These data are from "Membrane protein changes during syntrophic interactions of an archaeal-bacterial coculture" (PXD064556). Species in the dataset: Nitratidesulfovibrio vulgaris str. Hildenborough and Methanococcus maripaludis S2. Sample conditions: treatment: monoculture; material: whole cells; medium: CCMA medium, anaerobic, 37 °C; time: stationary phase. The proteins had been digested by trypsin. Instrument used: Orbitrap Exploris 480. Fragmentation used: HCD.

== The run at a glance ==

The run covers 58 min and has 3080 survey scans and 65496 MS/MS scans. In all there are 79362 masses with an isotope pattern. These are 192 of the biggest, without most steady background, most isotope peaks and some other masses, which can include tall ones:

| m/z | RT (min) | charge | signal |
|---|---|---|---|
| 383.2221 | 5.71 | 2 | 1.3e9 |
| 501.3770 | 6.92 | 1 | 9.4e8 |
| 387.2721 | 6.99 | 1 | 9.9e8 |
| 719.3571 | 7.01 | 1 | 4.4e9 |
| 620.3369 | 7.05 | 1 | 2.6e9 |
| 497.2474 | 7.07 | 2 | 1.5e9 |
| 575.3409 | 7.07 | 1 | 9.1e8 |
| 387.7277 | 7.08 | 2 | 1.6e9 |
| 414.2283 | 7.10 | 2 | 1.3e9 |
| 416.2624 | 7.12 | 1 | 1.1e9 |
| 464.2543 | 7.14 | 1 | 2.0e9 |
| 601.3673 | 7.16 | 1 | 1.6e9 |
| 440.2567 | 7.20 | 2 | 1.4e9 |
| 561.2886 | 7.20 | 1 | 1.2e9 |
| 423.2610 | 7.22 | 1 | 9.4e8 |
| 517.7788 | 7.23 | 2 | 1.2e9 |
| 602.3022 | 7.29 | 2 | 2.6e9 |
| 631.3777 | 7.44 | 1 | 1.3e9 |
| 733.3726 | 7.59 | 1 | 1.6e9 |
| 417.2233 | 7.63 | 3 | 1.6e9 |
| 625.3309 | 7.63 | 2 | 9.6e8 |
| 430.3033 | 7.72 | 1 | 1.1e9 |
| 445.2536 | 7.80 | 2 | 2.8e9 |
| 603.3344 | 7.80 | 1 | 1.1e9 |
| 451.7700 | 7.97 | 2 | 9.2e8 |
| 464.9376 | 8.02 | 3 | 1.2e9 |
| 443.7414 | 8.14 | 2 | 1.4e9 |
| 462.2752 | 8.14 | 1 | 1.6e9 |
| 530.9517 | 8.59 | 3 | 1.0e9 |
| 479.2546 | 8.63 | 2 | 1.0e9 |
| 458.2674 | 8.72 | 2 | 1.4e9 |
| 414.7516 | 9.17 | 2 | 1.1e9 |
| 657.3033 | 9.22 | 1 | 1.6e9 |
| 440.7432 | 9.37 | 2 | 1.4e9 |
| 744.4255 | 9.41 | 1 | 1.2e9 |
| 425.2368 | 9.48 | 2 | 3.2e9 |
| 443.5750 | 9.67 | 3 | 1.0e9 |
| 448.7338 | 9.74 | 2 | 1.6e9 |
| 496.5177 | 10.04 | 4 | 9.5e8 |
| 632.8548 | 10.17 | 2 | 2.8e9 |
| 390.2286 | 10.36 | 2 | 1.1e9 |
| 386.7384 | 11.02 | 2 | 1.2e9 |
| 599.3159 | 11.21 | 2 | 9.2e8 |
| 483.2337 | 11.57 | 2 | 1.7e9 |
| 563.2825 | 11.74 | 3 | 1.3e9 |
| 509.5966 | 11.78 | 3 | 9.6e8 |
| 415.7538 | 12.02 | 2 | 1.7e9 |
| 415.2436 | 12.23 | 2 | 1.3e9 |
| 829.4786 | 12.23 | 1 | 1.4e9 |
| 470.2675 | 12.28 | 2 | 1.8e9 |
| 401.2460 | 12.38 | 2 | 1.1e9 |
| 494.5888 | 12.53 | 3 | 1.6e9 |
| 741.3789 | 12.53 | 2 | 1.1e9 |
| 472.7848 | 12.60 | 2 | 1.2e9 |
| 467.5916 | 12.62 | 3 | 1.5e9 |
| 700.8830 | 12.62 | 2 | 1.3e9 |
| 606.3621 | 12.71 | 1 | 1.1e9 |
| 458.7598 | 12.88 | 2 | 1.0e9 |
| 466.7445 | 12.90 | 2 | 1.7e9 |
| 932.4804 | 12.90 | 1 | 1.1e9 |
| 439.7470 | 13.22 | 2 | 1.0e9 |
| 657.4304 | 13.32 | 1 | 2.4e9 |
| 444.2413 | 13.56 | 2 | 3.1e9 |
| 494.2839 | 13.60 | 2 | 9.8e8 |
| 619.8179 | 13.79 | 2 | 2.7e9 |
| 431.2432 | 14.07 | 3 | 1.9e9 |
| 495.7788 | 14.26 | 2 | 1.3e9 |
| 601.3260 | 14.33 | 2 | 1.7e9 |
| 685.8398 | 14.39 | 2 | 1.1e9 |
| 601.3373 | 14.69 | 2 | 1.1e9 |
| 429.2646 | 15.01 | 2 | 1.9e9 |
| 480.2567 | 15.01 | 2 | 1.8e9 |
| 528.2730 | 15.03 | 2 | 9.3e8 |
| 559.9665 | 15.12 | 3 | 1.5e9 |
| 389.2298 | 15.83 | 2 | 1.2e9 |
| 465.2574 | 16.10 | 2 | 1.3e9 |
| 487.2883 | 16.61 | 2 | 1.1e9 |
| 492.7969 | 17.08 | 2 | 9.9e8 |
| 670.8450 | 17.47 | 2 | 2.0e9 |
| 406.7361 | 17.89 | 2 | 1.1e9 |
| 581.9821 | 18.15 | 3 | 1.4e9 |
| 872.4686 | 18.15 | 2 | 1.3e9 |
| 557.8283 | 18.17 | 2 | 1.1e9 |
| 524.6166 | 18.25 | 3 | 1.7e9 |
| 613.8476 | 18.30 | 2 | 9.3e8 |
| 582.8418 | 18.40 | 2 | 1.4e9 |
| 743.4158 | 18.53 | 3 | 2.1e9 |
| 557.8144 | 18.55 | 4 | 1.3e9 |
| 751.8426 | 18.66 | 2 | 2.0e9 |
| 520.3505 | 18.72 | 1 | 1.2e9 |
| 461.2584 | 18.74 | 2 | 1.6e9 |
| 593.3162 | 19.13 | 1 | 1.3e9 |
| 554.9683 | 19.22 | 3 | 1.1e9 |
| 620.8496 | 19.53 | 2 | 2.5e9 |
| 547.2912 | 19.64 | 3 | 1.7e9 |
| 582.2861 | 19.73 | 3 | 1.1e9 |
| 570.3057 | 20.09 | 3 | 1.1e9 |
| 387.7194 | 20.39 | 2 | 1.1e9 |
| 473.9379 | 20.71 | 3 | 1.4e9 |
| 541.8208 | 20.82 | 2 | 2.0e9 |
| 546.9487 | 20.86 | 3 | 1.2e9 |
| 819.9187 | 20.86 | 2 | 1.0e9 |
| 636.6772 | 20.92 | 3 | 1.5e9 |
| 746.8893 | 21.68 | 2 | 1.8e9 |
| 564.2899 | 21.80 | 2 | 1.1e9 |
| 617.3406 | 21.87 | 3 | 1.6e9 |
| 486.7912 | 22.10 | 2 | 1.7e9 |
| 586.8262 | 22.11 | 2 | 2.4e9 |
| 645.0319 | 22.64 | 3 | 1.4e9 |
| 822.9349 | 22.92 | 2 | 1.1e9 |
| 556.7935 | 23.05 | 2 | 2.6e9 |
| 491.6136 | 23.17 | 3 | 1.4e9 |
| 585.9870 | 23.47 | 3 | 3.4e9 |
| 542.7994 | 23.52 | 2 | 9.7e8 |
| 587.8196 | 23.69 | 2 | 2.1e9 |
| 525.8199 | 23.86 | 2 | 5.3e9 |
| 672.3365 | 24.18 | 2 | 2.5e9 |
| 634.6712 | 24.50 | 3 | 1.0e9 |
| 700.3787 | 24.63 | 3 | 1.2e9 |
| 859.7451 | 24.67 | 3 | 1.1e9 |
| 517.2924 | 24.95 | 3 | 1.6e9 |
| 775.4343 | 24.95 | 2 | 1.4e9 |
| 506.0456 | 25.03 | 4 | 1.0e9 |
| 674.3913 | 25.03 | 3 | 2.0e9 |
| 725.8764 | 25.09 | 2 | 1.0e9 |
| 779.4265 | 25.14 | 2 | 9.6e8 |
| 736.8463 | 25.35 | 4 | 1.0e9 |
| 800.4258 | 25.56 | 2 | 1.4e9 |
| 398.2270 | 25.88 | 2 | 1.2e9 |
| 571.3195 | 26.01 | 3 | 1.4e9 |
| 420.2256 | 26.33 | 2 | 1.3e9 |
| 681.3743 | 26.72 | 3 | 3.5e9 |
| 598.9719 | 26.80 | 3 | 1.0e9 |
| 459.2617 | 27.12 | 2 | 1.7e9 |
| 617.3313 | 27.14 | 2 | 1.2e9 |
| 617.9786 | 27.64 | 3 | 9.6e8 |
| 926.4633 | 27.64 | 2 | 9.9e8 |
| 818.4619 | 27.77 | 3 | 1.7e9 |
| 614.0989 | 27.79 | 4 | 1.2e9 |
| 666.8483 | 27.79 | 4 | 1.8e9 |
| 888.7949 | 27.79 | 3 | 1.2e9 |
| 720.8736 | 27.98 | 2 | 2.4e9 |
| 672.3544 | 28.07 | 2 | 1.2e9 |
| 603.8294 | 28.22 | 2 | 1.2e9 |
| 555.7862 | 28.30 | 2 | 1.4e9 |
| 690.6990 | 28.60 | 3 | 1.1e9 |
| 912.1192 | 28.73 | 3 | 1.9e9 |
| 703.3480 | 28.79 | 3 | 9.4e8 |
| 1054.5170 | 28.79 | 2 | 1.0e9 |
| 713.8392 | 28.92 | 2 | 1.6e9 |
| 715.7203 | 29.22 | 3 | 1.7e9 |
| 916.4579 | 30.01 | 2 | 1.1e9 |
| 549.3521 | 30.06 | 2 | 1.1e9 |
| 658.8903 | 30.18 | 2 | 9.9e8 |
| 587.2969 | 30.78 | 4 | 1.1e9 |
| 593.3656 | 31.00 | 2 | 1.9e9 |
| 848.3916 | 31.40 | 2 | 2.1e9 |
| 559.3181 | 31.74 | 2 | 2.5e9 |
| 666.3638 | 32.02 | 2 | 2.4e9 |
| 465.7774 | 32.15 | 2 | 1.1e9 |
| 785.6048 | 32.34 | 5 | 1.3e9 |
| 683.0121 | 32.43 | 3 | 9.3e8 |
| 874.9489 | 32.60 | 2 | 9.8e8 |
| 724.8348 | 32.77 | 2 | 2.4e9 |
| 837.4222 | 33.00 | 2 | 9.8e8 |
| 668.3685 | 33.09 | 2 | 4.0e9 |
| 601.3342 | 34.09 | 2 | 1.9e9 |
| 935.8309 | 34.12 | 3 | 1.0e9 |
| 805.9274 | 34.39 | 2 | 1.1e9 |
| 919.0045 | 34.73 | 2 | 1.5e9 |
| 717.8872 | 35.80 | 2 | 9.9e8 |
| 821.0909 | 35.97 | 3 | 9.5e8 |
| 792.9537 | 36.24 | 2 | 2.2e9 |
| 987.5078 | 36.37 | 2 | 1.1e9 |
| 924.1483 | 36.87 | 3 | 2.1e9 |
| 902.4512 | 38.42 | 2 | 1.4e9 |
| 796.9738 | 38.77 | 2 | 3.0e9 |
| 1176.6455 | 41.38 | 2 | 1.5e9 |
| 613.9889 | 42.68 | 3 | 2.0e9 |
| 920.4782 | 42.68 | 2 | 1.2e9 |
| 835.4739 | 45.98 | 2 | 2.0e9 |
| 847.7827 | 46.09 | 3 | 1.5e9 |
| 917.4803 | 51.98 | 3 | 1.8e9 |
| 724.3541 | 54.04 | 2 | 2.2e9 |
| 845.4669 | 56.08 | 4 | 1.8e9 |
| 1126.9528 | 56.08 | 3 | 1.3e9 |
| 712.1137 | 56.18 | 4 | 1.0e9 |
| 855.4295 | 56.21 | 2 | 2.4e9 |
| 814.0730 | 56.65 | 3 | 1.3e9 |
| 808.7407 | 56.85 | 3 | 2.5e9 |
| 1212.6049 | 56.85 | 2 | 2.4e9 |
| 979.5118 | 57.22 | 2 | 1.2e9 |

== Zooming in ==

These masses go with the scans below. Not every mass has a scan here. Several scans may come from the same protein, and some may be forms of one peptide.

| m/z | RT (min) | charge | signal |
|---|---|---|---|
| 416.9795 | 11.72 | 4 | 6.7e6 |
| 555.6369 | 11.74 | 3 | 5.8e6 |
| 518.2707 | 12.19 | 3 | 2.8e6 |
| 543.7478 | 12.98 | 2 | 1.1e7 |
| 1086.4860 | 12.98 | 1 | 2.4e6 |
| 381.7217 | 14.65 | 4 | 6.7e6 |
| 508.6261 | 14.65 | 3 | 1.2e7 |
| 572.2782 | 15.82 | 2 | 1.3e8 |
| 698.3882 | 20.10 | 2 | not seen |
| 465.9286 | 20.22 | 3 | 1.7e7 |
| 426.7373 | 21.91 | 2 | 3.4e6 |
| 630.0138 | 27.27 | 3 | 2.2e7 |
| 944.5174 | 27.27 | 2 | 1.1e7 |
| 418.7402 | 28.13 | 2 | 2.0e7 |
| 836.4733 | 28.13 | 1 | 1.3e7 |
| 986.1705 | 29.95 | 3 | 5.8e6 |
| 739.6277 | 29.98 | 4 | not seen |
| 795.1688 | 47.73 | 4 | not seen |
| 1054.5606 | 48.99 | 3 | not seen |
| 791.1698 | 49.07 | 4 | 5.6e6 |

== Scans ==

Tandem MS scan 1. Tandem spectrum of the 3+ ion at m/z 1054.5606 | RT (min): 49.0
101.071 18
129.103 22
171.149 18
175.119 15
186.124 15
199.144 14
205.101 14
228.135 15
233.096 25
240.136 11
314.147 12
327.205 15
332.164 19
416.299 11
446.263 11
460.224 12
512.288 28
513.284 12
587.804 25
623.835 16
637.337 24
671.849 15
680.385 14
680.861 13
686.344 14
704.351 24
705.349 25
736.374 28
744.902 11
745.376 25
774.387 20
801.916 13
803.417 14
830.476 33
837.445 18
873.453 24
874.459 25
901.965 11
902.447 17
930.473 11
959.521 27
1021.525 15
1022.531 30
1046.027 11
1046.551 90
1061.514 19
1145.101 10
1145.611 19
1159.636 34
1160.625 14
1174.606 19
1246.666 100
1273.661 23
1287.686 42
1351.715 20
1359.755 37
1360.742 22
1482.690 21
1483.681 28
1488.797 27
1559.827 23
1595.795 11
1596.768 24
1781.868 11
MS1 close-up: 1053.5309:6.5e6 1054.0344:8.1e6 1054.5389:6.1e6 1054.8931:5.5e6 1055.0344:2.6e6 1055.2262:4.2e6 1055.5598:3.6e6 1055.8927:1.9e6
Peak assignments:
101.071,Q immonium
175.119,y1
186.124,int KG
205.101,a2
228.135,int VQ
233.096,b2
332.164,b3
416.299,y3
460.224,b4
587.804,b11²⁺
623.835,y11²⁺
637.337,b12²⁺
671.849,b13-H2O²⁺
680.385,y12²⁺
680.861,b13²⁺
736.374,b14-H2O²⁺
744.902,y13²⁺
745.376,b14²⁺
774.387,b7
801.916,b15²⁺
830.476,y7
837.445,b16²⁺
873.453,b8
874.459,b8 M+1
901.965,b17²⁺
930.473,b9
959.521,y8
1046.551,y9
1061.514,b10
1145.101,y21²⁺
1145.611,y21²⁺ M+1
1159.636,y10
1174.606,b11
1246.666,y11
1273.661,b12
1287.686,y24²⁺
1351.715,y25²⁺
1359.755,y12
1488.797,y13
1559.827,y14
Possible identities:
1. TMVQKGEVGMLVSELAEISISEGEEVKLR (prob. 0.99)

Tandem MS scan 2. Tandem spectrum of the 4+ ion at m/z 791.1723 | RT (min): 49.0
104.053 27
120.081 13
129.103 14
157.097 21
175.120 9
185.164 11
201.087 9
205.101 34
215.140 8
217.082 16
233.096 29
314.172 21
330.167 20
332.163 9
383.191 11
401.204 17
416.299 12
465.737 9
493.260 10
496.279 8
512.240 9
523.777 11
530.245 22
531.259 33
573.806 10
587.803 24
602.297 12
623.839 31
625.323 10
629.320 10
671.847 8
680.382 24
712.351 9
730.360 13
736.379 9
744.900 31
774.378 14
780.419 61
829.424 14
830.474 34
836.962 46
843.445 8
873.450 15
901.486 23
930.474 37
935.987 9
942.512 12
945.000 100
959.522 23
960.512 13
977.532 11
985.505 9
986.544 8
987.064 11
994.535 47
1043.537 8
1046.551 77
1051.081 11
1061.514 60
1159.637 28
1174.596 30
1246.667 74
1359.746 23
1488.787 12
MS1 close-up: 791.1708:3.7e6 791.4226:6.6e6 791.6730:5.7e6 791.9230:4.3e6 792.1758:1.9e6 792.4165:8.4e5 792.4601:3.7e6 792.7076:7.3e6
Same neutral mass as scan 1, at another charge and at about the same time. Shared peaks include scan 1's y9, y10, y11, y11²⁺, y12, y12²⁺, y13 and y13²⁺.
Peak assignments:
104.053,M immonium
129.103,int VG-CO
157.097,int VG
175.120,y1
201.087,int AE
205.101,a2
217.082,int SE
233.096,b2
314.172,b6-H2O²⁺
330.167,int SEL
332.163,b3
401.204,int SELA
416.299,y3
465.737,b9²⁺
523.777,y9²⁺
531.259,b10²⁺
587.803,b11²⁺
623.839,y11²⁺
671.847,b13-H2O²⁺
680.382,y12²⁺
736.379,b14-H2O²⁺
744.900,y13²⁺
774.378,b7
780.419,y14²⁺
830.474,y7
836.962,y15²⁺
873.450,b8
901.486,y16²⁺
930.474,b9
935.987,y17-H2O²⁺
945.000,y17²⁺
959.522,y8
994.535,y18²⁺
1046.551,y9
1051.081,y19²⁺
1061.514,b10
1159.637,y10
1174.596,b11
1246.667,y11
1359.746,y12
1488.787,y13
Possible identities:
1. TMVQKGEVGMLVSELAEISISEGEEVKLR (prob. 0.99)

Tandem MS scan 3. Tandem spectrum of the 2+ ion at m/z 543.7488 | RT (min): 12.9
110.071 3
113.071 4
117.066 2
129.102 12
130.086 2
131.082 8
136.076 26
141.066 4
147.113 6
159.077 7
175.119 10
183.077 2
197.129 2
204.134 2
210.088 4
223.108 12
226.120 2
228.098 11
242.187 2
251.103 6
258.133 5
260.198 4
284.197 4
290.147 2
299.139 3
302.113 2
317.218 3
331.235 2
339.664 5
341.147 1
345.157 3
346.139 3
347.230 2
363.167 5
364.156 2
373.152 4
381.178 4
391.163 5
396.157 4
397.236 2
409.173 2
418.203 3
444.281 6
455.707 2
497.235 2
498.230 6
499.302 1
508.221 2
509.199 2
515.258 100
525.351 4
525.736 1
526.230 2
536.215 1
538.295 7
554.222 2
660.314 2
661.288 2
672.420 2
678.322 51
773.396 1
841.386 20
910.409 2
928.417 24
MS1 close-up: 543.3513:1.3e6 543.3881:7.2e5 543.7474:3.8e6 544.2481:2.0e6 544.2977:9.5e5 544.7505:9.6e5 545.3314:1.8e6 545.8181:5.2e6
Peak assignments:
131.082,a2
136.076,Y immonium
141.066,b2-H2O
159.077,b2
175.119,y1
223.108,int SY-CO
226.120,int PQ
228.098,b3-H2O
251.103,int SY
258.133,y4²⁺
290.147,y2
339.664,y5²⁺
341.147,int PQD
381.178,a4
391.163,b4-H2O
409.173,b4
418.203,y3
455.707,y7-H2O²⁺
498.230,y4-NH3
515.258,y4
554.222,b5-H2O
660.314,y5-H2O
678.322,y5
841.386,y6
910.409,y7-H2O
928.417,y7
Possible identities:
1. GTSYYPQDR (prob. 0.99)

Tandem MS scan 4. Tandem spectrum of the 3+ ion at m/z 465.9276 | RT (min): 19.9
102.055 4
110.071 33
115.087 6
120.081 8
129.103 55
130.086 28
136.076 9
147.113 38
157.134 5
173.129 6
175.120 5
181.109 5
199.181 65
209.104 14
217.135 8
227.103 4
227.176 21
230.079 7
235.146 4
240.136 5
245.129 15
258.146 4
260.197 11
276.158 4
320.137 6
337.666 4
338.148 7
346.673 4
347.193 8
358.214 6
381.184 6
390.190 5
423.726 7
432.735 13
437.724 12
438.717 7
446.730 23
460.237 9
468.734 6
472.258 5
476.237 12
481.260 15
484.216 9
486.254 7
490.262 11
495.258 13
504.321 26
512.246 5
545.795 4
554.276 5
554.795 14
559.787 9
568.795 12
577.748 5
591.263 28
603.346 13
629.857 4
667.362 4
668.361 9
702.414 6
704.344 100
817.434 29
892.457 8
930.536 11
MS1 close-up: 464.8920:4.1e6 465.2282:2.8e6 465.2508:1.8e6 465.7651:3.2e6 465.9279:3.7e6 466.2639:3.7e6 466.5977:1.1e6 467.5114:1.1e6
Peak assignments:
102.055,E immonium
110.071,H immonium
120.081,F immonium
129.103,y1-H2O
130.086,y1-NH3
147.113,y1
181.109,a2
209.104,b2
260.197,y2
320.137,b3-H2O
337.666,b6-H2O²⁺
338.148,b3
346.673,b6²⁺
358.214,int IPF
381.184,b7-H2O²⁺
390.190,b7²⁺
437.724,b8-H2O²⁺
446.730,b8²⁺
486.254,b9-H2O²⁺
495.258,b9²⁺
504.321,y4
559.787,b10-H2O²⁺
568.795,b10²⁺
629.857,y11²⁺
892.457,b8
930.536,y8
Possible identities:
1. HAEKPESIPFIK (prob. 0.99)

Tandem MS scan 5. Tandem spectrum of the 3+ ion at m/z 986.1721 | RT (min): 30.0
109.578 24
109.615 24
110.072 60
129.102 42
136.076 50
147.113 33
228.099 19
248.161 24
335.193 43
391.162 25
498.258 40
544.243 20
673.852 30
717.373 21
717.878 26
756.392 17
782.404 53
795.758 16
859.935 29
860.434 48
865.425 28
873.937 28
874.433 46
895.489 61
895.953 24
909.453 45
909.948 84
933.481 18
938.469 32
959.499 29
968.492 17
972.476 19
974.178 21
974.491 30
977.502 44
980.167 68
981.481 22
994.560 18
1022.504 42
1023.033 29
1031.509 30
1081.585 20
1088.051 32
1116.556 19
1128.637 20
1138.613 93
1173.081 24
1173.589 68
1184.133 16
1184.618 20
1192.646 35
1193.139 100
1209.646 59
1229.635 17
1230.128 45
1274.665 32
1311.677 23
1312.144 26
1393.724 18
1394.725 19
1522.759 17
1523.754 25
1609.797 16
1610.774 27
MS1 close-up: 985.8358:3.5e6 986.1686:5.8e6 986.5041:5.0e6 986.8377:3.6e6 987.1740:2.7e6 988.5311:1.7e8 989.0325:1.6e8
Peak assignments:
110.072,H immonium
129.102,y1-H2O
136.076,Y immonium
147.113,y1
228.099,b3-H2O
248.161,y2
335.193,y3
391.162,b4-H2O
498.258,y4
673.852,y13²⁺
717.373,y14²⁺
717.878,y14²⁺ M+1
782.404,y7
865.425,b15-NH3²⁺
873.937,b15²⁺
874.433,b15²⁺ M+1
895.489,y8
909.453,b16²⁺
909.948,b16²⁺ M+1
972.476,b18-H2O²⁺
980.167,precursor-NH3³⁺
981.481,b18²⁺
994.560,y9
1022.504,b19-NH3²⁺
1081.585,y10
1138.613,y11
1173.081,b22²⁺
1173.589,b22²⁺ M+1
1184.133,y22-NH3²⁺
1192.646,y22²⁺
1193.139,y22²⁺ M+1
1209.646,y12
1229.635,b23²⁺
1230.128,b23²⁺ M+1
1393.724,b12
1394.725,b12 M+1
1522.759,b13
1523.754,b13 M+1
1609.797,b14
Possible identities:
1. GTSYYPQDRVLIESHAGSVIGNIYSTK selected as M+1 (prob. 0.95)

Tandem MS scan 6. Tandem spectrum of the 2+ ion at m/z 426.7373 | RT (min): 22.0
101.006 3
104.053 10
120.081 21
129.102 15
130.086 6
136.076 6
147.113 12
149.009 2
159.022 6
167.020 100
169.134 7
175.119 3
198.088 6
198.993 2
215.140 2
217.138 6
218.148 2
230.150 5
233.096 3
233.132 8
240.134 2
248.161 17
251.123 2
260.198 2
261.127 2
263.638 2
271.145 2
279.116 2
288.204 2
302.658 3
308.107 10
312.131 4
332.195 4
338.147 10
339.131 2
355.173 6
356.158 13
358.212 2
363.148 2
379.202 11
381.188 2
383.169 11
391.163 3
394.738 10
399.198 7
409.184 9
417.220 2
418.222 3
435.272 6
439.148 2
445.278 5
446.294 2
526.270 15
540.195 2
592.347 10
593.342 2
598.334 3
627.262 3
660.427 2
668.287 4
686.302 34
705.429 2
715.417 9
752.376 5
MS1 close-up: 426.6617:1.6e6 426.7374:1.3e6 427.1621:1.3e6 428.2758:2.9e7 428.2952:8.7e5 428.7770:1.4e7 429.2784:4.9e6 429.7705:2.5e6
Peak assignments:
104.053,M immonium
120.081,F immonium
129.102,y1-H2O
130.086,y1-NH3
147.113,y1
218.148,y2
233.132,a2
261.127,b2
332.195,y3
394.738,precursor-CH4SO²⁺
418.222,precursor-NH3²⁺
445.278,y4
592.347,y5
705.429,y6
Possible identities:
1. M[+15.9949]LFLNAK (prob. 0.99)

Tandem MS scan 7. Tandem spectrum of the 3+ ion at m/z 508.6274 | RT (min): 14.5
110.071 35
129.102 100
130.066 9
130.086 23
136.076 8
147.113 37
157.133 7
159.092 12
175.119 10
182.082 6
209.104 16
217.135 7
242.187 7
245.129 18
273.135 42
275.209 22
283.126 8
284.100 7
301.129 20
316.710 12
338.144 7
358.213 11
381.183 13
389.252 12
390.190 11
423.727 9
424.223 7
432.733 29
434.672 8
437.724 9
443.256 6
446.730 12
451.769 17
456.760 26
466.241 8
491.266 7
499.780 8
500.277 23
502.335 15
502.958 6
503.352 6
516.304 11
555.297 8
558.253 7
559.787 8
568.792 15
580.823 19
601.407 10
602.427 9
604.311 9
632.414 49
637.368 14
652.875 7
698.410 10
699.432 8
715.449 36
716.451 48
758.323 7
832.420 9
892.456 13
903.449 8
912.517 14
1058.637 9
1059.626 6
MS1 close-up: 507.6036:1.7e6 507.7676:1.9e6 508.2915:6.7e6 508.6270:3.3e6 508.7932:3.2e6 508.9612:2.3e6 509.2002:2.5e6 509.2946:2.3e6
Against scan 4, this peptide measures about 128.10 Da heavier. Shared peaks include scan 4's b2, b3, b7²⁺, b8, b8²⁺, b10²⁺ and y1. Moved by the same mass: scan 4's y4 to 632.414 (y5 here), y8 to 1058.637 (y9 here).
Peak assignments:
110.071,H immonium
129.102,y1-H2O
130.086,y1-NH3
147.113,y1
209.104,b2
275.209,y2
316.710,y5²⁺
338.144,b3
358.213,int IPF
381.183,b7-H2O²⁺
390.190,b7²⁺
437.724,b8-H2O²⁺
446.730,b8²⁺
466.241,b4
559.787,b10-H2O²⁺
568.792,b10²⁺
632.414,y5
892.456,b8
1058.637,y9
Possible identities:
1. HAEKPESIPFIKK (prob. 0.99)
Apparently also in the isolation window: NWNVINKK/2 at m/z 508.29, with b2 301.129, y3 389.252, y4 502.335, y5 601.407, y6 715.449

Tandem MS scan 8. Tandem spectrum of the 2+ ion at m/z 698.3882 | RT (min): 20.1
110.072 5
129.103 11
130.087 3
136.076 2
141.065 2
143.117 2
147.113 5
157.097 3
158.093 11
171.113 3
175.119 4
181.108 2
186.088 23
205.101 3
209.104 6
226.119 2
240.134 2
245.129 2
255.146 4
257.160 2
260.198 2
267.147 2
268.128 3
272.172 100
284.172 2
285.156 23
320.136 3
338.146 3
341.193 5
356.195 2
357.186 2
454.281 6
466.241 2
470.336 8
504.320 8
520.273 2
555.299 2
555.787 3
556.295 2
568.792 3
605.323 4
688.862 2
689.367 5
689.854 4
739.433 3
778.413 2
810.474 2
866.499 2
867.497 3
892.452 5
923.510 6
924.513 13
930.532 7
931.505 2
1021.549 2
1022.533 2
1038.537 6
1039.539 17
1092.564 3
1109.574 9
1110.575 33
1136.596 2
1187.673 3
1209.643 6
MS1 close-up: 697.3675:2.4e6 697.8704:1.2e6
Same neutral mass as scan 4, in a different charge state and at about the same time. Shared peaks include that scan's b2, b3, b8, b10²⁺, y1, y2, y4 and y8.
Peak assignments:
110.072,H immonium
129.103,y1-H2O
130.087,y1-NH3
147.113,y1
181.108,a2
209.104,b2
260.198,y2
320.136,b3-H2O
338.146,b3
466.241,b4
504.320,y4
568.792,b10²⁺
892.452,b8
930.532,y8
1187.673,y10
Possible identities:
1. HAEKPESIPFIK (prob. 0.90)

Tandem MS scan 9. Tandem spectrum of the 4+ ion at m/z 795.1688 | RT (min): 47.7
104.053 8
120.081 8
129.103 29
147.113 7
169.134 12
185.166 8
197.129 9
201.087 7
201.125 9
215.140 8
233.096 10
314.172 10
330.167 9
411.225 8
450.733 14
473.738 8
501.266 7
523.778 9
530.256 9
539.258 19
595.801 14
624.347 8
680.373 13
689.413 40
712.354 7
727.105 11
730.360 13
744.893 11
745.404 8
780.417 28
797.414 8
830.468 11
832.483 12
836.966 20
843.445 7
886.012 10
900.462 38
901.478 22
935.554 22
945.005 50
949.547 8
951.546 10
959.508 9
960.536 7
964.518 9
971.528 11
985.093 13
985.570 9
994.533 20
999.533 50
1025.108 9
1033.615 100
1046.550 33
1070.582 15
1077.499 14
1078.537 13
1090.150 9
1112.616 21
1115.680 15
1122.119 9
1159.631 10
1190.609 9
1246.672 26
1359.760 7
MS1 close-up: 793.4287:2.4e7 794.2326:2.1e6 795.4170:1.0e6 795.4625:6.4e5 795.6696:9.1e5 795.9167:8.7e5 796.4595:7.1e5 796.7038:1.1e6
Compared with scan 2, the neutral mass is about 15.99 Da heavier. Recurring here: that scan's y12, y12²⁺, y13²⁺, y14²⁺, y15²⁺, y16²⁺, y17²⁺ and y18²⁺. Moved by the same mass, divided by the ion's charge: that scan's b10 to 1077.499, b10²⁺ to 539.258, b11²⁺ to 595.801.
Peak assignments:
104.053,M immonium
233.096,b2
314.172,b6-H2O²⁺
330.167,int SEL
523.778,y9²⁺
530.256,b10-H2O²⁺
539.258,b10²⁺
595.801,b11²⁺
680.373,y12²⁺
744.893,y13²⁺
780.417,y14²⁺
830.468,y7
836.966,y15²⁺
901.478,y16²⁺
945.005,y17²⁺
959.508,y8
994.533,y18²⁺
1046.550,y9
1077.499,b10
1159.631,y10
1190.609,b11
1246.672,y11
1359.760,y12
Possible identities:
1. TMVQKGEVGM[+15.9949]LVSELAEISISEGEEVKLR (prob. 0.80)
2. TM[+15.9949]VQKGEVGMLVSELAEISISEGEEVKLR (prob. 0.20)
Localization is not certain.
Apparently also in the isolation window: KMNELNIGVLPVVDGEKLIGLITEKDIVK/4 at m/z 795.21, with y1 147.113, b6 730.360, y7 832.483, b7 843.445, b8 900.462, b9 999.533, b10 1112.616

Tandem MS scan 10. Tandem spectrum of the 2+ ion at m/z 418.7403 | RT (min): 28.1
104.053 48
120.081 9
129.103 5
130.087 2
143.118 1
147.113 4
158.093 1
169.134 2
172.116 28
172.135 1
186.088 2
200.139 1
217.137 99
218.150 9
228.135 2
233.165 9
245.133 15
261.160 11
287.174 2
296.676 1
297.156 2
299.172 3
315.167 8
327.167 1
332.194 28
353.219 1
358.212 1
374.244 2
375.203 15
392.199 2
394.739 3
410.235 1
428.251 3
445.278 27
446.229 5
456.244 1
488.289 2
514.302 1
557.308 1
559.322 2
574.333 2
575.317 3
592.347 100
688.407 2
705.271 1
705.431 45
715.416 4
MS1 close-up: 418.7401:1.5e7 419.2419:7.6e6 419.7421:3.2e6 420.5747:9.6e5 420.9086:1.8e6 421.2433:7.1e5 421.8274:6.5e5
Compared with scan 6, the neutral mass is about 15.99 Da lighter. The peaks in common include that scan's y1, y2, y3, y4, y5 and y6. Moved by the same mass: that scan's b2 to 245.133.
Peak assignments:
104.053,M immonium
120.081,F immonium
129.103,y1-H2O
130.087,y1-NH3
147.113,y1
158.093,int NA-CO
186.088,int NA
200.139,y2-H2O
217.137,a2
218.150,y2
228.135,int LN
233.165,int LF-CO
245.133,b2
261.160,int LF
296.676,y5²⁺
299.172,int LNA
315.167,y3-NH3
332.194,y3
353.219,y6²⁺
374.244,int LFL
375.203,int FLN
392.199,b3
428.251,y4-NH3
445.278,y4
488.289,int LFLN
575.317,y5-NH3
592.347,y5
688.407,y6-NH3
705.431,y6
Possible identities:
1. MLFLNAK (prob. 0.99)

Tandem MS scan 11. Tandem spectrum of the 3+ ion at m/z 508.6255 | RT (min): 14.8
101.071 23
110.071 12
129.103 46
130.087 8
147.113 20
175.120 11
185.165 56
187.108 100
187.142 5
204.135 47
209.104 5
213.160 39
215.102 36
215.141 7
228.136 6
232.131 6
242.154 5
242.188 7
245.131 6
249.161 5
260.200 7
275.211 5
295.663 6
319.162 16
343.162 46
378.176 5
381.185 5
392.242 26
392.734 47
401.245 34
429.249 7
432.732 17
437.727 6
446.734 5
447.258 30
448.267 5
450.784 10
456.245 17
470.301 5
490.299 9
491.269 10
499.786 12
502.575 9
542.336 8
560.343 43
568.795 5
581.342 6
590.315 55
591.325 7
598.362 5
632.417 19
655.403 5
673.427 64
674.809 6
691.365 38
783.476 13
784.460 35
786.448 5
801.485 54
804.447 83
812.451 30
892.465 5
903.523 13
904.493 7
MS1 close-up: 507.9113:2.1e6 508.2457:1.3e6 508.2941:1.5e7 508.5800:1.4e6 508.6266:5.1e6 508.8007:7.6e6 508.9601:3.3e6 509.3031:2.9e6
The same precursor as scan 7 and at about the same time. The peaks in common include that scan's b2, b8, b8²⁺, b10²⁺, y1, y2 and y5.
Peak assignments:
110.071,H immonium
129.103,y1-H2O
130.087,y1-NH3
147.113,y1
209.104,b2
275.211,y2
381.185,b7-H2O²⁺
437.727,b8-H2O²⁺
446.734,b8²⁺
568.795,b10²⁺
632.417,y5
892.465,b8
Possible identities:
1. HAEKPESIPFIKK (prob. 0.90)

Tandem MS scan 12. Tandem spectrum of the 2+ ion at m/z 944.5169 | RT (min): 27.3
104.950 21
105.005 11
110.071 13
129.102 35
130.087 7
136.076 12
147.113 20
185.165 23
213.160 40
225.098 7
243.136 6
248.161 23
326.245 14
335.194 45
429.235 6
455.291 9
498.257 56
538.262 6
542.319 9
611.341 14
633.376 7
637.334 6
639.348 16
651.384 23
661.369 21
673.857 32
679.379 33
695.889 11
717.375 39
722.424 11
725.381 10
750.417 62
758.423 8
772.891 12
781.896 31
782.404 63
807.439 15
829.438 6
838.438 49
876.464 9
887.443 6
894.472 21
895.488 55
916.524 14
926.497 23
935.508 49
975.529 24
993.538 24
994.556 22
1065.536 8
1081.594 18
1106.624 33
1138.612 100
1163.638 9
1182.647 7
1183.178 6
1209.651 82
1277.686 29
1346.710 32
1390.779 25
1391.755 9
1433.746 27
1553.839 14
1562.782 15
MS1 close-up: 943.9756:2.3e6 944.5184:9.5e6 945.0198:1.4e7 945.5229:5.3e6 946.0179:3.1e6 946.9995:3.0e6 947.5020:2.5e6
Peak assignments:
110.071,H immonium
129.102,y1-H2O
130.087,y1-NH3
136.076,Y immonium
147.113,y1
185.165,a2
213.160,b2
225.098,int SH
243.136,int IE
248.161,y2
326.245,b3
335.194,y3
455.291,b4
498.257,y4
542.319,b5
611.341,y5
639.348,b13²⁺
651.384,a6
661.369,b6-H2O
673.857,y13²⁺
679.379,b6
695.889,b14²⁺
717.375,y14²⁺
722.424,a7
725.381,y6
750.417,b7
772.891,y15-H2O²⁺
781.896,y15²⁺
782.404,y7
807.439,b8
829.438,y16-H2O²⁺
838.438,y16²⁺
876.464,b9-H2O
894.472,b9
895.488,y8
935.508,precursor-H2O²⁺
975.529,b10-H2O
993.538,b10
994.556,y9
1081.594,y10
1106.624,b11
1138.612,y11
1163.638,b12
1209.651,y12
1277.686,b13
1346.710,y13
1390.779,b14
1433.746,y14
1553.839,b15
1562.782,y15
Possible identities:
1. VLIESHAGSVIGNIYSTK (prob. 0.99)

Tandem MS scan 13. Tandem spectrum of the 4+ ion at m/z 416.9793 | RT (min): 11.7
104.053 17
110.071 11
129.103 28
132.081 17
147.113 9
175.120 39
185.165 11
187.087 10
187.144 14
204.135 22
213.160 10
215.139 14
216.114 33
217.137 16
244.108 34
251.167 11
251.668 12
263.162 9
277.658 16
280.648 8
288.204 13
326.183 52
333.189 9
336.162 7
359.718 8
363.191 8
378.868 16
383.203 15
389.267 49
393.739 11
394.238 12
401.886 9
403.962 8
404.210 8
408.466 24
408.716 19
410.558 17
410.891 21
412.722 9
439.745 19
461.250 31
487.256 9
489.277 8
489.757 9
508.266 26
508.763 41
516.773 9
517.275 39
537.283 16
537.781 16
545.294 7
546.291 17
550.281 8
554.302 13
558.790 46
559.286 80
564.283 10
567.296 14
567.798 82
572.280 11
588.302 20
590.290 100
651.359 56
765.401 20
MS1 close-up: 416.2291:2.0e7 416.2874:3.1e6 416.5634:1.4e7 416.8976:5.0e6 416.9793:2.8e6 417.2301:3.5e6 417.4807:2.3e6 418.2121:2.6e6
Peak assignments:
104.053,M immonium
110.071,H immonium
129.103,b2²⁺
175.120,y1
277.658,y4²⁺
280.648,b5²⁺
288.204,y2
326.183,y5²⁺
336.162,b6-NH3²⁺
383.203,y6²⁺
412.722,precursor-NH3⁴⁺
439.745,y7²⁺
489.277,y8²⁺
537.283,y4-NH3
554.302,y4
651.359,y5
765.401,y6
Possible identities:
1. KKMDGQVLNPHEIR (prob. 0.99)

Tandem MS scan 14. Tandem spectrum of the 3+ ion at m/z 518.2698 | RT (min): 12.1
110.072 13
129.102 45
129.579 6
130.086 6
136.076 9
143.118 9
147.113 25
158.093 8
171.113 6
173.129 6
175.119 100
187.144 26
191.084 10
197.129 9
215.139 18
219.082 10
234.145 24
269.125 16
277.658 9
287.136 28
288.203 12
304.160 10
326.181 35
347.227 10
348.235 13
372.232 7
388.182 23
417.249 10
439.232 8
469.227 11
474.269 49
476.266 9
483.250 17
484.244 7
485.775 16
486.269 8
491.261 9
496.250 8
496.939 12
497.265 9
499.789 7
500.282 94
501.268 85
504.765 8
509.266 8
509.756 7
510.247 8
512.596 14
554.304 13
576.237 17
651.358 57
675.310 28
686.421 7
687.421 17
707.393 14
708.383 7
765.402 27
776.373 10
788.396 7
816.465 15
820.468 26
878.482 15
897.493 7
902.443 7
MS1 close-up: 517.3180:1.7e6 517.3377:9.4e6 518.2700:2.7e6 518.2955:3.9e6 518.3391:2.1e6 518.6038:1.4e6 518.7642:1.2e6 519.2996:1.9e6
Compared with scan 13, this peptide measures about 112.10 Da lighter. Recurring here: scan 13's y1, y2, y4, y4²⁺, y5, y5²⁺ and y6.
Peak assignments:
110.072,H immonium
158.093,y1-NH3
175.119,y1
277.658,y4²⁺
288.203,y2
326.181,y5²⁺
417.249,y3
496.939,precursor-CH4SO³⁺
512.596,precursor-NH3³⁺
554.304,y4
576.237,b5
651.358,y5
675.310,b6
765.402,y6
788.396,b7
878.482,y7
902.443,b8
Possible identities:
1. KM[+15.9949]DGQVLNPHEIR (prob. 0.99)

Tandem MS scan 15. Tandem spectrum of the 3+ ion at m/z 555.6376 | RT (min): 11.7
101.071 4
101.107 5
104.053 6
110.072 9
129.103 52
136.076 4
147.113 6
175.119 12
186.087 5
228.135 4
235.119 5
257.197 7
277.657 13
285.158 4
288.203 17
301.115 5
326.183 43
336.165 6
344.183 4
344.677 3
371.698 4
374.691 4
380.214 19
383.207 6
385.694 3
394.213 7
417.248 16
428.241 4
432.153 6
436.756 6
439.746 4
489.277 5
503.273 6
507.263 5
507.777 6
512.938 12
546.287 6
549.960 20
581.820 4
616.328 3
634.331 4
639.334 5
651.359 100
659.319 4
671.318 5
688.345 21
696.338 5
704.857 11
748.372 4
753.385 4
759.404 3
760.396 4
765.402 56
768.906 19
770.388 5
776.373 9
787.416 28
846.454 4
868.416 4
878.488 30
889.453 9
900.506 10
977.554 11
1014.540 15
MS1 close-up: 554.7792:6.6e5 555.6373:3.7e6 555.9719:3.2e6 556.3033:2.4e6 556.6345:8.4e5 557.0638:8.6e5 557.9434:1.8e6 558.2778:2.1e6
The same neutral mass as scan 13, at another charge and at about the same time. Shared peaks include that scan's y2, y4²⁺, y5, y5²⁺, y6, y6²⁺, y7²⁺ and y8²⁺.
Peak assignments:
101.071,Q immonium
101.107,a1
104.053,M immonium
110.072,H immonium
129.103,b2²⁺
175.119,y1
186.087,int GQ
228.135,int QV
235.119,int PH
257.197,b2
277.657,y4²⁺
285.158,int GQV
288.203,y2
301.115,int DGQ
326.183,y5²⁺
336.165,b6-NH3²⁺
344.677,b6²⁺
374.691,y6-NH3²⁺
383.207,y6²⁺
385.694,b7-NH3²⁺
394.213,b7²⁺
417.248,y3
432.153,int MDGQ
439.746,y7²⁺
489.277,y8²⁺
503.273,b4
507.777,b9²⁺
512.938,y13³⁺
549.960,precursor-NH3³⁺
581.820,y10²⁺
634.331,y5-NH3
639.334,y11²⁺
651.359,y5
671.318,b6-NH3
688.345,b6
696.338,y12-NH3²⁺
704.857,y12²⁺
748.372,y6-NH3
760.396,y13-NH3²⁺
765.402,y6
768.906,y13²⁺
770.388,b7-NH3
787.416,b7
878.488,y7
900.506,b8
977.554,y8
1014.540,b9
Possible identities:
1. KKMDGQVLNPHEIR (prob. 0.99)

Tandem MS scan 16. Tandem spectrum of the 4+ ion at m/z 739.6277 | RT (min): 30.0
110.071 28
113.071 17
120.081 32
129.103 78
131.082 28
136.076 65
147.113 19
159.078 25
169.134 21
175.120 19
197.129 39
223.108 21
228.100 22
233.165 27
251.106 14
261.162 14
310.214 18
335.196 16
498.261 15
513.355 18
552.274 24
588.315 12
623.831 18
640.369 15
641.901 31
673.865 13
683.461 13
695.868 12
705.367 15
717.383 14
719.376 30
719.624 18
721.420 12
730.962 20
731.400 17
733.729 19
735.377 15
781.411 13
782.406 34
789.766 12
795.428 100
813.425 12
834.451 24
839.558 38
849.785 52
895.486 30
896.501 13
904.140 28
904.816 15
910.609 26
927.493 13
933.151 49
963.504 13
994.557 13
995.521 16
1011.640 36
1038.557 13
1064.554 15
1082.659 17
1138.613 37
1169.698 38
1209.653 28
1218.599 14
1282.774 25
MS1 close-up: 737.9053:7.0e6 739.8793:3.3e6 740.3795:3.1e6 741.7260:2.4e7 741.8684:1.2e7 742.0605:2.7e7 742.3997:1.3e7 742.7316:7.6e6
Relative to scan 12, the neutral mass is about 1067.46 Da heavier. Recurring here: that scan's y4, y7, y8, y9, y11, y12, y13²⁺ and y14²⁺.
Peak assignments:
110.071,H immonium
129.103,y1-H2O
131.082,a2
136.076,Y immonium
147.113,y1
159.078,b2
223.108,int SY-CO
228.100,b3-H2O
251.106,int SY
335.196,y3
498.261,y4
673.865,y13²⁺
717.383,y14²⁺
735.377,precursor-NH3⁴⁺
782.406,y7
795.428,y22³⁺
849.785,y23³⁺
895.486,y8
904.140,y24³⁺
933.151,y25³⁺
994.557,y9
1064.554,y10-NH3
1138.613,y11
1209.653,y12
Possible identities:
1. GTSYYPQDRVLIESHAGSVIGNIYSTK (prob. 0.99)

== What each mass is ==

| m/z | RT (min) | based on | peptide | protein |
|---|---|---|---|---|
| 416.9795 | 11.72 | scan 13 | KKMDGQVLNPHEIR | MMP0327 (or a close relative) |
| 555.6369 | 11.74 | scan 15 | KKMDGQVLNPHEIR | MMP0327 (or a close relative) |
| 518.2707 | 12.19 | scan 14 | KM[+15.9949]DGQVLNPHEIR | MMP0327 (or a close relative) |
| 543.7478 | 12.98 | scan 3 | GTSYYPQDR | MMP0327 (or a close relative) |
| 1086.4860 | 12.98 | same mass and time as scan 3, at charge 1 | GTSYYPQDR | MMP0327 (or a close relative) |
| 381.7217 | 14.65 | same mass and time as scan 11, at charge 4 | HAEKPESIPFIKK | MMP0327 (or a close relative) |
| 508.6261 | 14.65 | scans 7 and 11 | HAEKPESIPFIKK | MMP0327 (or a close relative) |
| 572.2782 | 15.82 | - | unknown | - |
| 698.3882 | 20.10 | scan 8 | HAEKPESIPFIK | MMP0327 (or a close relative) |
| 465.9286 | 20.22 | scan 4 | HAEKPESIPFIK | MMP0327 (or a close relative) |
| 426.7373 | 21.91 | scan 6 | M[+15.9949]LFLNAK | MMP0327 (or a close relative) |
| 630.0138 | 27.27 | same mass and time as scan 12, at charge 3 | VLIESHAGSVIGNIYSTK | MMP0327 (or a close relative) |
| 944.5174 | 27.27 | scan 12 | VLIESHAGSVIGNIYSTK | MMP0327 (or a close relative) |
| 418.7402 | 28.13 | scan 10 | MLFLNAK | MMP0327 (or a close relative) |
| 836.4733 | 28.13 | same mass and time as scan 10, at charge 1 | MLFLNAK | MMP0327 (or a close relative) |
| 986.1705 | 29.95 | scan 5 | GTSYYPQDRVLIESHAGSVIGNIYSTK selected as M+1 | MMP0327 (or a close relative) |
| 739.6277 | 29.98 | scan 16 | GTSYYPQDRVLIESHAGSVIGNIYSTK | MMP0327 (or a close relative) |
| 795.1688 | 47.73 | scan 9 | TMVQKGEVGM[+15.9949]LVSELAEISISEGEEVKLR (site uncertain) | MMP0327 |
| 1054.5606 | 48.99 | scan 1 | TMVQKGEVGMLVSELAEISISEGEEVKLR | MMP0327 |
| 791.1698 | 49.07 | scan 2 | TMVQKGEVGMLVSELAEISISEGEEVKLR | MMP0327 |

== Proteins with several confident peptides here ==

- Scans 1, 2, 3, 4, 5, 6, 7, 8, 9, 10, 11, 12, 13, 14, 15 and 16: 9 peptides of AMP phosphorylase (MMP0327, Q6M0E4). These scans cover residues 1-7 and 27-108 of its 505 residues. 8 of the peptides could also come from a close relative.